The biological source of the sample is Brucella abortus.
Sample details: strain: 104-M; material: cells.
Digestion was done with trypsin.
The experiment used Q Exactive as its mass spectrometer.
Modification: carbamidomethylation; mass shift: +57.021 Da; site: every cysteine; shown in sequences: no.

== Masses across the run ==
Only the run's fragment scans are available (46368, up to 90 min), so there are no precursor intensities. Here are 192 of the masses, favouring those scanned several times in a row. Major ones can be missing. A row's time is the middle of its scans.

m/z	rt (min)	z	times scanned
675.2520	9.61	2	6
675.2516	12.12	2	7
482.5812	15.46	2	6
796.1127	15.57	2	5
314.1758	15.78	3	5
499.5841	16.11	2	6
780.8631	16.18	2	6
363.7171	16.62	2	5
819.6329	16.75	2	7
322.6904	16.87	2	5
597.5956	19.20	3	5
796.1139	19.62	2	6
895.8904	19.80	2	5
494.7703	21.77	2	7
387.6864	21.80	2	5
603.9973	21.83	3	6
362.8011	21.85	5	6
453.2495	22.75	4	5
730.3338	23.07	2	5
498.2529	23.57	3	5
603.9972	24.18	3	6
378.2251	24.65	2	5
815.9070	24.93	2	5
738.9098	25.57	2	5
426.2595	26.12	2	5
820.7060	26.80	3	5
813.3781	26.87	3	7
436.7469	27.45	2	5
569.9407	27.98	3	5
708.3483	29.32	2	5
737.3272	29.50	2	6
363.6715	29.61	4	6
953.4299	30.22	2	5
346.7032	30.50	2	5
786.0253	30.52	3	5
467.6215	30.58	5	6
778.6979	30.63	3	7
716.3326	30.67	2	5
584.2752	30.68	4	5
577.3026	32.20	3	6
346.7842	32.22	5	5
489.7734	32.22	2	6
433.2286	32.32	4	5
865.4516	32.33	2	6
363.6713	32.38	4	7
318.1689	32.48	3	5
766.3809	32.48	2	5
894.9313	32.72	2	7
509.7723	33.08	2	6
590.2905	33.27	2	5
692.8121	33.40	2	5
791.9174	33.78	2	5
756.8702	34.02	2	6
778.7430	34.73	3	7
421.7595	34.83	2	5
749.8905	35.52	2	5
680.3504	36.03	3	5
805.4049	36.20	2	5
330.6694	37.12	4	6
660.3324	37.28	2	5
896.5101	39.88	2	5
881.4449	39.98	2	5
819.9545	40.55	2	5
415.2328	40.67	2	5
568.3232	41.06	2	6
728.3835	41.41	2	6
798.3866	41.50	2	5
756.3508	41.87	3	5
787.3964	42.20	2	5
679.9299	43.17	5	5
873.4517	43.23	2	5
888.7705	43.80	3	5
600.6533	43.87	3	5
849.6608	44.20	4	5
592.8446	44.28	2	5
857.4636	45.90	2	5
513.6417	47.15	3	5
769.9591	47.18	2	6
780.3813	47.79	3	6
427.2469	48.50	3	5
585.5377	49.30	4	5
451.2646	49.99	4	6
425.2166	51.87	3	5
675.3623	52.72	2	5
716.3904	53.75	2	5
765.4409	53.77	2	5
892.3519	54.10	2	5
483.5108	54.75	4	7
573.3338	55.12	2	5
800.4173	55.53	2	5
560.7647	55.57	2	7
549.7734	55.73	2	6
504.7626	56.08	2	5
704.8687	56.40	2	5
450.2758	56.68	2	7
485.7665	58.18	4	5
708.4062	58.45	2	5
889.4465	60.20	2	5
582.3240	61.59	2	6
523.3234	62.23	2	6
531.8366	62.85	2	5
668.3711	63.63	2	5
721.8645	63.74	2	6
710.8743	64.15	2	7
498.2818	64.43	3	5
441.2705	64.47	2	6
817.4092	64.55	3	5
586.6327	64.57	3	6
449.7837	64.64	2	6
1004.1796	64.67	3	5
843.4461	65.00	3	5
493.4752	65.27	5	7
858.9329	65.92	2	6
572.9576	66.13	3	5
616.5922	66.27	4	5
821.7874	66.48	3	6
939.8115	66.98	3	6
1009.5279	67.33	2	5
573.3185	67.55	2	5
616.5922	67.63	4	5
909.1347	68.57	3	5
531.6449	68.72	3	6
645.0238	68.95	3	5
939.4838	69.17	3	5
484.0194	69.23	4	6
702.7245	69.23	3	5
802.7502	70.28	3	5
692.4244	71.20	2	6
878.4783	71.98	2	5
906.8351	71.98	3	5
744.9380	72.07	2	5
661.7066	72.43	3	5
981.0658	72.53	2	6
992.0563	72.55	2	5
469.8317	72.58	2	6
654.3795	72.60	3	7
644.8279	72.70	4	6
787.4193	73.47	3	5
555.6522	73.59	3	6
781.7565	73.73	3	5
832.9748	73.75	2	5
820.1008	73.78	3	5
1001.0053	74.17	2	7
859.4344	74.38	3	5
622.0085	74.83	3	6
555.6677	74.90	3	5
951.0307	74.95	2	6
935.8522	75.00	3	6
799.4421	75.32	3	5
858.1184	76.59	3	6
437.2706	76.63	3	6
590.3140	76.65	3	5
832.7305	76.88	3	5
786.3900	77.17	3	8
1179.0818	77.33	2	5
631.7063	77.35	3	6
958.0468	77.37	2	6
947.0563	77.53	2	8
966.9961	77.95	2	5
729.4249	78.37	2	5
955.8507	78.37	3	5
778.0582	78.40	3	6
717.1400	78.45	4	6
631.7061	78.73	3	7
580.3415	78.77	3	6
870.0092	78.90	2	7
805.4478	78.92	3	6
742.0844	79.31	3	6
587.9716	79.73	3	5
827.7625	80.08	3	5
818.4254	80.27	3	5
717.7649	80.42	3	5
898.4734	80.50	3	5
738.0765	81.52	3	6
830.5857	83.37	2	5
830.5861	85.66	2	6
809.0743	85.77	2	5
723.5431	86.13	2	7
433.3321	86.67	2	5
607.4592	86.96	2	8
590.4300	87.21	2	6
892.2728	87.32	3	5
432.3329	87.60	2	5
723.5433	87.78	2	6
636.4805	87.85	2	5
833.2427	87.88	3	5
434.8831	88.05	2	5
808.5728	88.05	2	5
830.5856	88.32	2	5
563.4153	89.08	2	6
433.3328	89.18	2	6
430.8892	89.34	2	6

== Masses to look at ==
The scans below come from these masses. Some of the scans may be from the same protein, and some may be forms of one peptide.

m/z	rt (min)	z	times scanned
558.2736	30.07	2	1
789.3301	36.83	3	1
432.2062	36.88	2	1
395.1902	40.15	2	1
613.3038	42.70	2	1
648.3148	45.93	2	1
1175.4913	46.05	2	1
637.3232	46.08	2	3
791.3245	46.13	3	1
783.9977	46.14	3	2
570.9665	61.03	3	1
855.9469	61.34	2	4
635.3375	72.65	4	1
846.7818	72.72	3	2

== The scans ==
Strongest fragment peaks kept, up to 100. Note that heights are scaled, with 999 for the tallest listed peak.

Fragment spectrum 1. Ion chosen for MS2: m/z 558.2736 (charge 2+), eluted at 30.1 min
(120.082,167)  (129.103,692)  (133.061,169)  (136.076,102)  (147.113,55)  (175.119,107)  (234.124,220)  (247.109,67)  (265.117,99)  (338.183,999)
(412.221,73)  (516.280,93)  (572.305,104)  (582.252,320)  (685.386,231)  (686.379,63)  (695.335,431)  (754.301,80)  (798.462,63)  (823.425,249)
Peak assignments: 175.119 y1 +R, 338.183 y2 +Y, 582.252 y4 +ED, 695.335 y5 +I, 823.425 y6 +K, 412.221 y6++, 516.280 b4-H2O, 265.117 a2, 136.076 imm(Y)
Assignment: EYKIEDYR
P(correct): 0.99
Could also be: nothing close

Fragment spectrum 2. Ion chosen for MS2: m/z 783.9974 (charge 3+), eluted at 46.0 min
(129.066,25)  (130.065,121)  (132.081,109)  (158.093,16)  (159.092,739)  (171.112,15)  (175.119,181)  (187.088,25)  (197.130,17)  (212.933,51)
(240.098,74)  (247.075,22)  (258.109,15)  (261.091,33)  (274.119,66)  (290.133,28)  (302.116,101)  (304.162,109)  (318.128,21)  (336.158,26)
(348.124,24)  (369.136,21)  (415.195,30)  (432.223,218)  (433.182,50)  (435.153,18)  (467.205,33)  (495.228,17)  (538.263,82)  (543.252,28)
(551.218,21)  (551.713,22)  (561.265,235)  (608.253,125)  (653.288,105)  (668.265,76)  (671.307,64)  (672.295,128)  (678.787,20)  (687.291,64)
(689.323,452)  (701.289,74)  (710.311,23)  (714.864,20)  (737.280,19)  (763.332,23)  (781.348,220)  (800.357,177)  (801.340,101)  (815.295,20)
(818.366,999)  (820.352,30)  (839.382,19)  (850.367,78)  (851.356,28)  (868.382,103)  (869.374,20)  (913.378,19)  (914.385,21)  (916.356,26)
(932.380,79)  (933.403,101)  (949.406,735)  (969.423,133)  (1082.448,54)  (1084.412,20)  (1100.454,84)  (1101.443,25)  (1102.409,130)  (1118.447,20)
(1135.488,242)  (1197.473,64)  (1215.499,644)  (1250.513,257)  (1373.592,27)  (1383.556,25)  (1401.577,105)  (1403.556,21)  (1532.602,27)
Peak assignments: 175.119 y1 +R, 304.162 y2 +E, 432.223 y3 +Q, 561.265 y4 +E, 689.323 y5 +Q, 818.366 y6 +E, 949.406 y7 +M, 1135.488 y8 +W, 1250.513 y9 +D, 171.112 b2 +IG, 538.263 b5 +ETH, 653.288 b6 +D, 710.311 b7 +G, 781.348 b8 +A, 868.382 b9 +S, 969.423 b10 +T, 1215.499 b12 +MD, 608.253 b12++, 1401.577 b13 +W, 701.289 b13++, 158.093 y1-NH3, 415.195 y3-NH3, 543.252 y4-H2O, 671.307 y5-H2O, 672.295 y5-NH3, 336.158 y5-H2O++, 800.357 y6-H2O, 801.340 y6-NH3, 932.380 y7-NH3, 763.332 b8-H2O, 850.367 b9-H2O, 1383.556 b13-H2O, 129.066 internal-GA, 240.098 internal-EQ-H2O, 247.075 internal-MD, 258.109 internal-EQ, 261.091 internal-ME, 274.119 internal-DW-CO, 290.133 internal-WM-CO, 302.116 internal-DW, 318.128 internal-WM, 348.124 internal-TMD, 435.153 internal-STMD, 159.092 imm(W)
Assignment: IGETHDGASTMDWMEQEQER
P(correct): 0.99
Could also be: nothing close

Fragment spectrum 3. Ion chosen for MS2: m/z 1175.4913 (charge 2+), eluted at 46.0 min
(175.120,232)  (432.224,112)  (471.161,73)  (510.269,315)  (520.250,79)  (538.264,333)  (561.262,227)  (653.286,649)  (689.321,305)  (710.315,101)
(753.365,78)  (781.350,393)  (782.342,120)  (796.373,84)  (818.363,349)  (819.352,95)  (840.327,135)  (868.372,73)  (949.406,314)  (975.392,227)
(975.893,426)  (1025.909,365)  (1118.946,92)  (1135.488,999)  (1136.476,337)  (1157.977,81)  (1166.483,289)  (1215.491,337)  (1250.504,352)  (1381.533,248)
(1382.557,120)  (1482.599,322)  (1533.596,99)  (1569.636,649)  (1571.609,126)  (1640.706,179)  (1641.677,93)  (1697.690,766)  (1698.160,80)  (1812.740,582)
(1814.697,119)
The same neutral mass as scan 2, at another charge and at about the same time. The peaks in common include scan 2's y1, y3, y4, y5, y6, y7, y8 and y9.
Peak assignments: 175.120 y1 +R, 432.224 y3 +QE, 561.262 y4 +E, 689.321 y5 +Q, 818.363 y6 +E, 949.406 y7 +M, 1135.488 y8 +W, 1250.504 y9 +D, 1381.533 y10 +M, 1482.599 y11 +T, 1569.636 y12 +S, 1697.690 y14 +GA, 1812.740 y15 +D, 975.392 y16++ +H, 1025.909 y17++ +T, 1118.946 y19++ +GE, 538.264 b5, 653.286 b6 +D, 710.315 b7 +G, 781.350 b8 +A, 868.372 b9 +S, 1215.491 b12 +TMD, 840.327 y14-H2O++, 520.250 b5-H2O, 510.269 a5, 1166.483 precursor-H2O++, 975.893 y16++ isotope
Assignment: IGETHDGASTMDWMEQEQER
P(correct): 0.99
Could also be: nothing close

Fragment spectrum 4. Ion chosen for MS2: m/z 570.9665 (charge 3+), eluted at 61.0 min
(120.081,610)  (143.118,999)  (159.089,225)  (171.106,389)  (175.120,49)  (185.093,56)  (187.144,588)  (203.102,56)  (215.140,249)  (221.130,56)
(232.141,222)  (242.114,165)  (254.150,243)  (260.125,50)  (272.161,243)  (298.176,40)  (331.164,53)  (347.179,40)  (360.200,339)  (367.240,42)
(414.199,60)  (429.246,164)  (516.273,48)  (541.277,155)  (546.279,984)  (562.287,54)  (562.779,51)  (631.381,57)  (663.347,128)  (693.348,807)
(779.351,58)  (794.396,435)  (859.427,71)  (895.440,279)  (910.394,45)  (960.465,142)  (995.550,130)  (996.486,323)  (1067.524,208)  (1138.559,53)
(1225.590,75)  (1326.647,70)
Peak assignments: 175.120 y1 +R, 232.141 y2 +G, 360.200 y3 +Q, 546.279 y4 +W, 693.348 y5 +F, 347.179 y5++, 794.396 y6 +T, 895.440 y7 +T, 996.486 y8 +T, 1067.524 y9 +A, 1138.559 y10 +A, 1225.590 y11 +S, 1326.647 y12 +T, 272.161 b3 +GIT, 254.150 b3-H2O, 367.240 b4-H2O, 143.118 a2, 185.093 internal-TT-H2O, 187.144 internal-IT-CO, 203.102 internal-TT, 215.140 internal-IT, 242.114 internal-TSA-H2O, 260.125 internal-TSA, 331.164 internal-TSAA, 120.081 imm(F)
Assignment: GITITSAATTTFWQGR
P(correct): 0.99
Could also be: nothing close

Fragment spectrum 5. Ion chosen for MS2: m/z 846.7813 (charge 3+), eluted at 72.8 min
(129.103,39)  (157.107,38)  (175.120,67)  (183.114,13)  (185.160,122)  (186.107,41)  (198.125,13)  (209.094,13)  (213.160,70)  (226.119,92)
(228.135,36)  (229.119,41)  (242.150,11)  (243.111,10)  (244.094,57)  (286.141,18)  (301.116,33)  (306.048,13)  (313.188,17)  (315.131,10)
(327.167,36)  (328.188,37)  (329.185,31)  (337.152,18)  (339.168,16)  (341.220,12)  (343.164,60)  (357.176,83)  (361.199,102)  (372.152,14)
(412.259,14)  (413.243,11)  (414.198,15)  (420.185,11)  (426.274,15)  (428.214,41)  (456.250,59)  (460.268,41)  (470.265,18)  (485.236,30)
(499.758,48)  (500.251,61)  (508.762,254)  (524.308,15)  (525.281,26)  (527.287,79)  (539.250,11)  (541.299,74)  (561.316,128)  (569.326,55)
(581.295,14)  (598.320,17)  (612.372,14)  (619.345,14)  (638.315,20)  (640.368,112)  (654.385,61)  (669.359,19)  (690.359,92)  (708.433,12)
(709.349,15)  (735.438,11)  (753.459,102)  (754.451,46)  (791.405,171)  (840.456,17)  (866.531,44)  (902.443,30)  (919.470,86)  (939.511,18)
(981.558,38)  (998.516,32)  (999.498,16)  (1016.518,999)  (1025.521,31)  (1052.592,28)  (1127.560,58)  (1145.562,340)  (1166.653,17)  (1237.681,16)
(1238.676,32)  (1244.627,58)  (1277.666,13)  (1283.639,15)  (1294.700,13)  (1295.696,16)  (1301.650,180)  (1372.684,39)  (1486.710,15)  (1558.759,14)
Peak assignments: 175.120 y1 +R, 361.199 y2 +W, 460.268 y3 +V, 561.316 y4 +T, 690.359 y5 +E, 791.405 y6 +T, 919.470 y7 +Q, 1016.518 y8 +P, 508.762 y8++, 1145.562 y9 +E, 1244.627 y10 +V, 1301.650 y11 +G, 1372.684 y12 +A, 213.160 b2 +VL, 328.188 b3 +D, 456.250 b5 +GA, 569.326 b6 +I, 640.368 b7 +A, 753.459 b8 +L, 866.531 b9 +L, 981.558 b10 +D, 1052.592 b11 +A, 1166.653 b12 +N, 1237.681 b13 +A, 1294.700 b14 +G, 157.107 y1-H2O, 902.443 y7-NH3, 998.516 y8-H2O, 999.498 y8-NH3, 499.758 y8-H2O++, 500.251 y8-NH3++, 1127.560 y9-H2O, 1283.639 y11-H2O, 735.438 b8-H2O, 1277.666 b14-NH3, 612.372 a7, 198.125 internal-PQ-CO, 226.119 internal-PQ, 228.135 internal-AGV, 229.119 internal-LD, 242.150 internal-GAI, 243.111 internal-NAG, 244.094 internal-DGA, 286.141 internal-LDG, 301.116 internal-DAN, 313.188 internal-GAIA, 327.167 internal-PQT, 357.176 internal-LDGA, 372.152 internal-DANA, 413.243 internal-ALLD, 414.198 internal-LDAN, 1295.696 b14 isotope
Assignment: VLDGAIALLDANAGVEPQTETVWR
P(correct): 0.99
Could also be: nothing close

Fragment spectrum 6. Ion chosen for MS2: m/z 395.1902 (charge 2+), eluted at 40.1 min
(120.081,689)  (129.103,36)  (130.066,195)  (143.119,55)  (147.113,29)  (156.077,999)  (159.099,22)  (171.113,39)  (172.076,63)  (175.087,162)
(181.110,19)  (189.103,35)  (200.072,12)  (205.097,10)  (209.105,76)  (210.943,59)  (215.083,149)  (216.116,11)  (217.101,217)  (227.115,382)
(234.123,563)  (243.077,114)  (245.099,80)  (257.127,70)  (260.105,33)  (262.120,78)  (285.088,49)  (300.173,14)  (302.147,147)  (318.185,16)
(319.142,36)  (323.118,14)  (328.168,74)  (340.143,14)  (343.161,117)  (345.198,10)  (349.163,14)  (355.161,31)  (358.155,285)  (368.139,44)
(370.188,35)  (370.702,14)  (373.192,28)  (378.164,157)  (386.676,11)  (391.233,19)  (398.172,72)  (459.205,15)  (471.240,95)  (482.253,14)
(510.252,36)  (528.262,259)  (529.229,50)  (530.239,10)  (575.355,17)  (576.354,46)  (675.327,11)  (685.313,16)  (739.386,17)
Peak assignments: 156.077 y1 +H, 227.115 y2 +A, 358.155 y3 +M, 471.240 y4 +I, 528.262 y5 +G, 675.327 y6 +F, 262.120 b2 +NF, 319.142 b3 +G, 209.105 y2-H2O, 340.143 y3-H2O, 234.123 a2, 386.676 precursor-NH3++, 143.119 internal-GI-CO, 171.113 internal-GI, 205.097 internal-FG, 318.185 internal-FGI, 373.192 internal-GIMA, 120.081 imm(F)
Assignment: NFGIMAH
P(correct): 0.99
Could also be: nothing close

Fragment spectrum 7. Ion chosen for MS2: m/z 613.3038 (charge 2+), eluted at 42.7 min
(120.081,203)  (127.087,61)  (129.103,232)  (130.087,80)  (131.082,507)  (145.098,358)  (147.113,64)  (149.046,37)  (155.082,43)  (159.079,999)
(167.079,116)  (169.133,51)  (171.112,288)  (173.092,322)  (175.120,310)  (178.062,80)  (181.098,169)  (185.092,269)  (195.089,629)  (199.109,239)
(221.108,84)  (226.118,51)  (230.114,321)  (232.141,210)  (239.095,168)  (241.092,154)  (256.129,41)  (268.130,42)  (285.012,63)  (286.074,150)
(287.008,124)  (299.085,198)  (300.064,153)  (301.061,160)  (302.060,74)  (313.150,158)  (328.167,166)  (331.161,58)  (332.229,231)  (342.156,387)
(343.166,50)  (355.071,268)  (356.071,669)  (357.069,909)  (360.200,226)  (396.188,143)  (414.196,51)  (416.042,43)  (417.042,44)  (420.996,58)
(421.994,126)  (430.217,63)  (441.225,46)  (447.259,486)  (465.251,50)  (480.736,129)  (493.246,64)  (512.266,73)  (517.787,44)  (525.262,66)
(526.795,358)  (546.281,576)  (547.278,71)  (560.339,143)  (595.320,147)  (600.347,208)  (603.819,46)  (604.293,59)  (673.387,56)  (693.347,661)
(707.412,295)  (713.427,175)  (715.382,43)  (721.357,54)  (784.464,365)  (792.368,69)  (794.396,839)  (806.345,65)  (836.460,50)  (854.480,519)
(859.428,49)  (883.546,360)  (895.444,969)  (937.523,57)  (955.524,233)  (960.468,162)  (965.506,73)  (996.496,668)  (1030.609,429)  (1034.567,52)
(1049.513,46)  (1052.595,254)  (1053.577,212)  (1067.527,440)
Compared with scan 4, this peptide measures about 485.28 Da lighter. Recurring here: that scan's y2, y3, y4, y5, y6, y7, y8 and y9.
Peak assignments: 175.120 y1 +R, 232.141 y2 +G, 360.200 y3 +Q, 546.281 y4 +W, 693.347 y5 +F, 794.396 y6 +T, 895.444 y7 +T, 996.496 y8 +T, 1067.527 y9 +A, 159.079 b2 +SA, 230.114 b3 +A, 331.161 b4 +T, 1049.513 y9-H2O, 525.262 y9-H2O++, 313.150 b4-H2O, 414.196 b5-H2O, 131.082 a2, 604.293 precursor-H2O++, 120.081 imm(F)
Assignment: SAATTTFWQGR
P(correct): 0.99
Could also be: nothing close

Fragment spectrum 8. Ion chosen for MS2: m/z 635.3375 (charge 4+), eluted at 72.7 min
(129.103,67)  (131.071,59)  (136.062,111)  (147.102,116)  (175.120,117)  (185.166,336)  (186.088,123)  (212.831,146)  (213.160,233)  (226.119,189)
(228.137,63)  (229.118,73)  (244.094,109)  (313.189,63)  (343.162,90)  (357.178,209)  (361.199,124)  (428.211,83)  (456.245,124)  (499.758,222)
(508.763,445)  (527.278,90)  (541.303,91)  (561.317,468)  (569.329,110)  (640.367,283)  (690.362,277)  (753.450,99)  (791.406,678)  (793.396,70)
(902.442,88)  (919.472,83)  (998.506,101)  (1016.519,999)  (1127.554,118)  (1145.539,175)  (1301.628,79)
Same neutral mass as scan 5, in a different charge state and at about the same time. Recurring here: scan 5's y1, y2, y4, y5, y6, y7, y8 and y8++.
Peak assignments: 175.120 y1 +R, 361.199 y2 +W, 561.317 y4 +TV, 690.362 y5 +E, 791.406 y6 +T, 919.472 y7 +Q, 1016.519 y8 +P, 508.763 y8++, 213.160 b2 +VL, 456.245 b5 +DGA, 569.329 b6 +I, 640.367 b7 +A, 753.450 b8 +L, 902.442 y7-NH3, 998.506 y8-H2O, 499.758 y8-H2O++, 1127.554 y9-H2O, 185.166 a2, 186.088 internal-AN, 226.119 internal-PQ, 229.118 internal-LD, 244.094 internal-DGA, 313.189 internal-GAIA, 357.178 internal-LDGA
Assignment: VLDGAIALLDANAGVEPQTETVWR
P(correct): 0.99
Could also be: nothing close

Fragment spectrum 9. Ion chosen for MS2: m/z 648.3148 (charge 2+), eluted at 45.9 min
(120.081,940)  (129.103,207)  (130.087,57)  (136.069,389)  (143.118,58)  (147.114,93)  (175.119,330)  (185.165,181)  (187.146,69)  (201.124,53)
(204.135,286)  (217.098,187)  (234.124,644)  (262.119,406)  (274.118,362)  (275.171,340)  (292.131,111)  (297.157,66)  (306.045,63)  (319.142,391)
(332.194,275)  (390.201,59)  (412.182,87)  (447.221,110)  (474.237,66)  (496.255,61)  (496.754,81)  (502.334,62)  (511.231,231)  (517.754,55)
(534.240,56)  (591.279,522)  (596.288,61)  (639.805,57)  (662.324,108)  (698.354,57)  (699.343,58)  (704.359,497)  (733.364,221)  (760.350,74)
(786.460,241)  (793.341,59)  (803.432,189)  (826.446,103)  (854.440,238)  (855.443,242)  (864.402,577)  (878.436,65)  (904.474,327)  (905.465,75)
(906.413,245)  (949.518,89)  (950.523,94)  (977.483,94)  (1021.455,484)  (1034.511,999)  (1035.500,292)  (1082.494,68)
Peak assignments: nothing assigned
Assignment: no confident match

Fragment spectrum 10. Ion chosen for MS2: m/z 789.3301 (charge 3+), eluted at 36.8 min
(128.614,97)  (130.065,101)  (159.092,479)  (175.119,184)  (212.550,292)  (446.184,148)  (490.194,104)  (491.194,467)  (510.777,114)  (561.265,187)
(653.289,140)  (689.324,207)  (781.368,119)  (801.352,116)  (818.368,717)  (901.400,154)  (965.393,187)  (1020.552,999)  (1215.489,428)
Relative to scan 2, this peptide measures about 16.00 Da heavier. Recurring here: that scan's b6, b12, y1, y4, y5 and y6. Shifted by that mass: scan 2's y7 to 965.393.
Peak assignments: 175.119 y1 +R, 561.265 y4 +EQE, 689.324 y5 +Q, 818.368 y6 +E, 965.393 y7 +M[+15.9949], 653.289 b6, 1215.489 b12, 901.400 y7-CH4SO, 159.092 imm(W)
Assignment: IGETHDGASTMDWM[+15.9949]EQEQER
P(correct): 0.85
Could also be: IGETHDGASTM[+15.9949]DWMEQEQER (0.05)
The site of the modification is ambiguous.

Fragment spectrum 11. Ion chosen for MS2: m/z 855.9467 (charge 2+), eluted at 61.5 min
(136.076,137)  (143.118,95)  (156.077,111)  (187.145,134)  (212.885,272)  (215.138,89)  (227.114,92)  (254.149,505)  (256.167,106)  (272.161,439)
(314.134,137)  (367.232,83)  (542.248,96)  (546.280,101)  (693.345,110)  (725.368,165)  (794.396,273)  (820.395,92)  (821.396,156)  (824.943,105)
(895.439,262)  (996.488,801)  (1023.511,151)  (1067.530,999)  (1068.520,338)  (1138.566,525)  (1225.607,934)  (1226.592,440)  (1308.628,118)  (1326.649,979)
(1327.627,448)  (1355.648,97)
The same neutral mass as scan 4, at another charge and at about the same time. Recurring here: that scan's y5, y6, y7, y8, y9, y10, y11 and y12.
Peak assignments: 546.280 y4, 693.345 y5 +F, 794.396 y6 +T, 895.439 y7 +T, 996.488 y8 +T, 1067.530 y9 +A, 1138.566 y10 +A, 1225.607 y11 +S, 1326.649 y12 +T, 272.161 b3 +GIT, 1308.628 y12-H2O, 254.149 b3-H2O, 367.232 b4-H2O, 143.118 a2, 187.145 internal-IT-CO, 215.138 internal-IT
Assignment: GITITSAATTTFWQGR
P(correct): 0.99
Could also be: nothing close

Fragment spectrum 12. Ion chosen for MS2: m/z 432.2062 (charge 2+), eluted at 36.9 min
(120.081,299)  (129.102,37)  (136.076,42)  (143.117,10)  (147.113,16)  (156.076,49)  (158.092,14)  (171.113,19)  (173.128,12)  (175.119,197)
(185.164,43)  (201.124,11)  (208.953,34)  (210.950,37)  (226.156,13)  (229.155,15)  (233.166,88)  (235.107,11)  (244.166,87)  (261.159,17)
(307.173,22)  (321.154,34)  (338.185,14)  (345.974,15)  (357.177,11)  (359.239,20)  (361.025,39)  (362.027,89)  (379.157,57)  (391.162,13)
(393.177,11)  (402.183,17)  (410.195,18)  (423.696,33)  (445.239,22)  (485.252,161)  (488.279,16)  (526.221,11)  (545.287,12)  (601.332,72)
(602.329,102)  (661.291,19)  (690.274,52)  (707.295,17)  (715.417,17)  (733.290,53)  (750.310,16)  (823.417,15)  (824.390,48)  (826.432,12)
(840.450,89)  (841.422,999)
Peak assignments: 175.119 y1 +R, 338.185 y2 +Y, 485.252 y3 +F, 750.310 y6 +GAD[+21.9819], 171.113 b2 +IG, 379.157 b4 +AD[+21.9819], 526.221 b5 +F, 158.092 y1-NH3, 321.154 y2-NH3, 733.290 y6-NH3, 143.117 a2, 423.696 precursor-NH3++, 120.081 imm(F), 136.076 imm(Y)
Assignment: IGADFYR with a sodium ion in place of a proton (+21.982 Da); the site is not settled
P(correct): 0.90
Could also be: nothing close

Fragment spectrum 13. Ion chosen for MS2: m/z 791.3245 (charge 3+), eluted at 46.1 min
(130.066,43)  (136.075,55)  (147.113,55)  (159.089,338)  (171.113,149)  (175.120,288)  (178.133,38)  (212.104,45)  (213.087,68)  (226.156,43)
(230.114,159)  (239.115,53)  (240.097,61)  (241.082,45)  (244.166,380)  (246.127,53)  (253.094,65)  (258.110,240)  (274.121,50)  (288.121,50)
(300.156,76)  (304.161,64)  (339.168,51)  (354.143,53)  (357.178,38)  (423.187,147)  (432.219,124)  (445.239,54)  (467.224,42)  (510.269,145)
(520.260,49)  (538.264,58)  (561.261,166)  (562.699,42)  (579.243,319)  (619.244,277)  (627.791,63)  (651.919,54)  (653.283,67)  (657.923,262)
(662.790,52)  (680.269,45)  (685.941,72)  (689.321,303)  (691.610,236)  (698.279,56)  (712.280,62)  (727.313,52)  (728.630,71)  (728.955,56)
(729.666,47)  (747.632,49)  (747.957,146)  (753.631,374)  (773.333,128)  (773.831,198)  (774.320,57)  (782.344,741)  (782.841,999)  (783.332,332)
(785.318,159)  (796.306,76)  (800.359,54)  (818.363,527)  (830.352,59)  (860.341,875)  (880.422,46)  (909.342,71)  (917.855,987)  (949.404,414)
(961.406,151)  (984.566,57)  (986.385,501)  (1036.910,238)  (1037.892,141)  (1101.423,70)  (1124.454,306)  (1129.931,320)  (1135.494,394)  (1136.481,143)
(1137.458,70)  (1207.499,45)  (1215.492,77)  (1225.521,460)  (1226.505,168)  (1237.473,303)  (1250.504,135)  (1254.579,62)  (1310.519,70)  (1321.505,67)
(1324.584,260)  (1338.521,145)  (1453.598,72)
Against scan 2, this peptide measures about 21.98 Da heavier. Recurring here: that scan's y1, y2, y3, y4, y5, y6, y7 and y8. Shifted by that mass, divided by the ion's charge: that scan's b12 to 1237.473, b12++ to 619.244, b13++ to 712.280.
Peak assignments: 175.120 y1 +R, 304.161 y2 +E, 432.219 y3 +Q, 561.261 y4 +E, 689.321 y5 +Q, 818.363 y6 +E, 949.404 y7 +M, 1135.494 y8 +W, 796.306 y12++, 860.341 y14++ +GA, 917.855 y15++ +D, 986.385 y16++ +H, 1036.910 y17++ +T, 691.610 y17+++, 1101.423 y18++ +E, 1129.931 y19++ +G, 753.631 y19+++, 171.113 b2 +IG, 300.156 b3 +E, 538.264 b5 +TH, 653.283 b6 +D, 1237.473 b12, 619.244 b12++, 712.280 b13++ +W, 800.359 y6-H2O, 909.342 y15-NH3++, 520.260 b5-H2O, 510.269 a5, 785.318 precursor-H2O+++, 230.114 internal-EQ-CO, 239.115 internal-TH, 240.097 internal-EQ-H2O, 253.094 internal-HD, 258.110 internal-EQ, 288.121 internal-GET, 354.143 internal-THD, 159.089 imm(W)
Assignment: IGETHDGASTMDWMEQEQER + a sodium ion in place of a proton (+21.982 Da) (site open)
P(correct): 0.90
Could also be: nothing close

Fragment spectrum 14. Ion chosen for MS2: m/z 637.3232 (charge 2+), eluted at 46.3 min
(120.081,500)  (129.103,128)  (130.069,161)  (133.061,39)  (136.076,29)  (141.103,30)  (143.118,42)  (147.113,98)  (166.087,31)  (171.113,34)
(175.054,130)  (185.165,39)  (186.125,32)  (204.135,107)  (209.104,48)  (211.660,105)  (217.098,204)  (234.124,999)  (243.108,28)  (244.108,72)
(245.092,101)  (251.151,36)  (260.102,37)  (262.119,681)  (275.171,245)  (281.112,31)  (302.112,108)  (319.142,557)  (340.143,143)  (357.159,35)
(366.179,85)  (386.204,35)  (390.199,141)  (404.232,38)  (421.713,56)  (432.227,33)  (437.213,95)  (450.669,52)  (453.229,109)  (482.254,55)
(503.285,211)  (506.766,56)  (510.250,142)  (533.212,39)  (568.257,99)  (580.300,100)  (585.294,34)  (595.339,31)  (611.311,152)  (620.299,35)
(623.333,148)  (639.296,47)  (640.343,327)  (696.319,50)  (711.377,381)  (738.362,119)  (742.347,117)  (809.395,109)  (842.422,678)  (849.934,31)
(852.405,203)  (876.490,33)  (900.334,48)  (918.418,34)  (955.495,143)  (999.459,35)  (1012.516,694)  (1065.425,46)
Relative to scan 6, the neutral mass is about 484.27 Da heavier. Shared peaks include scan 6's b2 and b3. Shifted by that mass: that scan's y1 to 640.343 (y6 here), y2 to 711.377 (y7 here), y3 to 842.422 (y8 here), y4 to 955.495 (y9 here), y5 to 1012.516 (y10 here).
Peak assignments: 147.113 y1 +K, 204.135 y2 +G, 275.171 y3 +A, 390.199 y4 +D, 503.285 y5 +I, 640.343 y6 +H, 711.377 y7 +A, 842.422 y8 +M, 421.713 y8++, 955.495 y9 +I, 1012.516 y10 +G, 506.766 y10++, 580.300 y11++ +F, 262.119 b2 +NF, 319.142 b3 +G, 432.227 b4 +I, 129.103 y1-H2O, 186.125 y2-H2O, 244.108 b2-H2O, 245.092 b2-NH3, 302.112 b3-NH3, 234.124 a2, 404.232 a4, 143.118 internal-GI-CO, 171.113 internal-GI, 209.104 internal-AH, 251.151 internal-HI, 340.143 internal-MAH, 366.179 internal-HID, 437.213 internal-AHID, 453.229 internal-IMAH, 120.081 imm(F)
Assignment: NFGIMAHIDAGK
P(correct): 0.99
Could also be: nothing close

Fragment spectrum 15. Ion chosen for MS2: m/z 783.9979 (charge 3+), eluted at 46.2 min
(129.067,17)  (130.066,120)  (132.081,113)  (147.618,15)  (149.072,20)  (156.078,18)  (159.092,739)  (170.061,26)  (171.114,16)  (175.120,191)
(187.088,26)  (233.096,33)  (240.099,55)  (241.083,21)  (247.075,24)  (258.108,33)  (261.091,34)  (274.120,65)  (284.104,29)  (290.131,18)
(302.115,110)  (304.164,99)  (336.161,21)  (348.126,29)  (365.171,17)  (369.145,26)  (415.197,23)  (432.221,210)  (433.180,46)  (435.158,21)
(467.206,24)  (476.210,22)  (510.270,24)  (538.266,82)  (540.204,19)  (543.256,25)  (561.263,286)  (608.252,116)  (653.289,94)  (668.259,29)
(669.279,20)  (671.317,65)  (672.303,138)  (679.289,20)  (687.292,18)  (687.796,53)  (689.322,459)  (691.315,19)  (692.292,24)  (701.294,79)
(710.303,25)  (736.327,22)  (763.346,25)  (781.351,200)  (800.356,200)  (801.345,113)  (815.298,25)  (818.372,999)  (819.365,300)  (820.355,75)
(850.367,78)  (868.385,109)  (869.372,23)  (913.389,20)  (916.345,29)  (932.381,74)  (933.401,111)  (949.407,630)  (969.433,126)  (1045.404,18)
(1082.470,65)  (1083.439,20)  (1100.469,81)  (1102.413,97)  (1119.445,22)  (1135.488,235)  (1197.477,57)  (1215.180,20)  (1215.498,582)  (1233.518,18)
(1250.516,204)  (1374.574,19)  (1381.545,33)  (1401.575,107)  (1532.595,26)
The same precursor as scan 2 and at about the same time. The peaks in common include scan 2's y2, y3, y4, y5, y6, y7, y8 and y9.
Peak assignments: 175.120 y1 +R, 304.164 y2 +E, 432.221 y3 +Q, 561.263 y4 +E, 689.322 y5 +Q, 818.372 y6 +E, 949.407 y7 +M, 1135.488 y8 +W, 1250.516 y9 +D, 1381.545 y10 +M, 171.114 b2 +IG, 538.266 b5 +ETH, 653.289 b6 +D, 710.303 b7 +G, 781.351 b8 +A, 868.385 b9 +S, 969.433 b10 +T, 1100.469 b11 +M, 1215.498 b12 +D, 608.252 b12++, 1401.575 b13 +W, 701.294 b13++, 415.197 y3-NH3, 543.256 y4-H2O, 671.317 y5-H2O, 672.303 y5-NH3, 336.161 y5-H2O++, 800.356 y6-H2O, 801.345 y6-NH3, 932.381 y7-NH3, 692.292 b7-H2O, 763.346 b8-H2O, 850.367 b9-H2O, 476.210 b10-H2O++, 1082.470 b11-H2O, 1197.477 b12-H2O, 510.270 a5, 129.067 internal-GA, 233.096 internal-TM, 240.099 internal-EQ-H2O, 247.075 internal-MD, 258.108 internal-EQ, 261.091 internal-ME, 274.120 internal-DW-CO, 302.115 internal-DW, 348.126 internal-TMD, 435.158 internal-STMD, 159.092 imm(W)
Assignment: IGETHDGASTMDWMEQEQER
P(correct): 0.99
Could also be: nothing close

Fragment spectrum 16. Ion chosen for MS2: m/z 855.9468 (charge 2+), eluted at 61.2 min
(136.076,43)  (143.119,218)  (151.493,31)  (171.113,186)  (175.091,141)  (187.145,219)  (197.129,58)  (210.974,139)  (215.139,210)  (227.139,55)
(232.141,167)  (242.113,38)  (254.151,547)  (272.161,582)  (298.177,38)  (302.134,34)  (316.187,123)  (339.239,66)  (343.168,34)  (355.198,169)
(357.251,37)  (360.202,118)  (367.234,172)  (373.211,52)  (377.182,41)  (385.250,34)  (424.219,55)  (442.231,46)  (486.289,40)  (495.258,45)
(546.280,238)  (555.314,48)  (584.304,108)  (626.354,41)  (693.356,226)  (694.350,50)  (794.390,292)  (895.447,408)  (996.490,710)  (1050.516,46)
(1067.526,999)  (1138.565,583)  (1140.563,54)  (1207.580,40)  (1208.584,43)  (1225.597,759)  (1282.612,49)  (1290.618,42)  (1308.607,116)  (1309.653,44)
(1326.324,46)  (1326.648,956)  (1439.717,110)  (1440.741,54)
Same precursor as scan 11 and at about the same time. The peaks in common include that scan's y5, y6, y7, y8, y9, y10, y11 and y12.
Peak assignments: 232.141 y2 +GR, 360.202 y3 +Q, 546.280 y4 +W, 693.356 y5 +F, 794.390 y6 +T, 895.447 y7 +T, 996.490 y8 +T, 1067.526 y9 +A, 1138.565 y10 +A, 1225.597 y11 +S, 1326.648 y12 +T, 1439.717 y13 +I, 171.113 b2 +GI, 272.161 b3 +T, 385.250 b4 +I, 486.289 b5 +T, 343.168 y3-NH3, 1050.516 y9-NH3, 1207.580 y11-H2O, 1208.584 y11-NH3, 254.151 b3-H2O, 367.234 b4-H2O, 555.314 b6-H2O, 626.354 b7-H2O, 143.119 a2, 357.251 a4, 187.145 internal-IT-CO, 197.129 internal-IT-H2O, 215.139 internal-IT, 298.177 internal-TIT-H2O, 316.187 internal-TIT, 373.211 internal-ITSA
Assignment: GITITSAATTTFWQGR
P(correct): 0.99
Could also be: nothing close

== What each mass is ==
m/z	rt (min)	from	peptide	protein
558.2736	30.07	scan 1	EYKIEDYR	fusA
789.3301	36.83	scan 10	IGETHDGASTMDWM[+15.9949]EQEQER (site uncertain)	fusA
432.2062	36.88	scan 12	IGADFYR with a sodium ion in place of a proton (+21.982 Da); the site is not settled	fusA
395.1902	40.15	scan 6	NFGIMAH	fusA
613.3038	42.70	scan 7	SAATTTFWQGR	fusA
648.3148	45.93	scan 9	unknown	-
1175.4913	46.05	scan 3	IGETHDGASTMDWMEQEQER	fusA
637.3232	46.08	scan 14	NFGIMAHIDAGK	fusA
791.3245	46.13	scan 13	IGETHDGASTMDWMEQEQER with a sodium ion in place of a proton (+21.982 Da); the site is not settled	fusA
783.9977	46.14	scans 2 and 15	IGETHDGASTMDWMEQEQER	fusA
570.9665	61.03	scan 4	GITITSAATTTFWQGR	fusA
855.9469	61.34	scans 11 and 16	GITITSAATTTFWQGR	fusA
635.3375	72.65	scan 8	VLDGAIALLDANAGVEPQTETVWR	fusA
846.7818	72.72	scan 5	VLDGAIALLDANAGVEPQTETVWR	fusA

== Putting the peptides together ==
- Scans 1, 2, 3, 4, 5, 6, 7, 8, 10, 11, 12, 13, 14, 15 and 16: 8 peptides of Elongation factor G (fusA, Q57CQ5). These scans cover residues 4-23, 40-75, 103-126 and 145-151 of its 694 residues.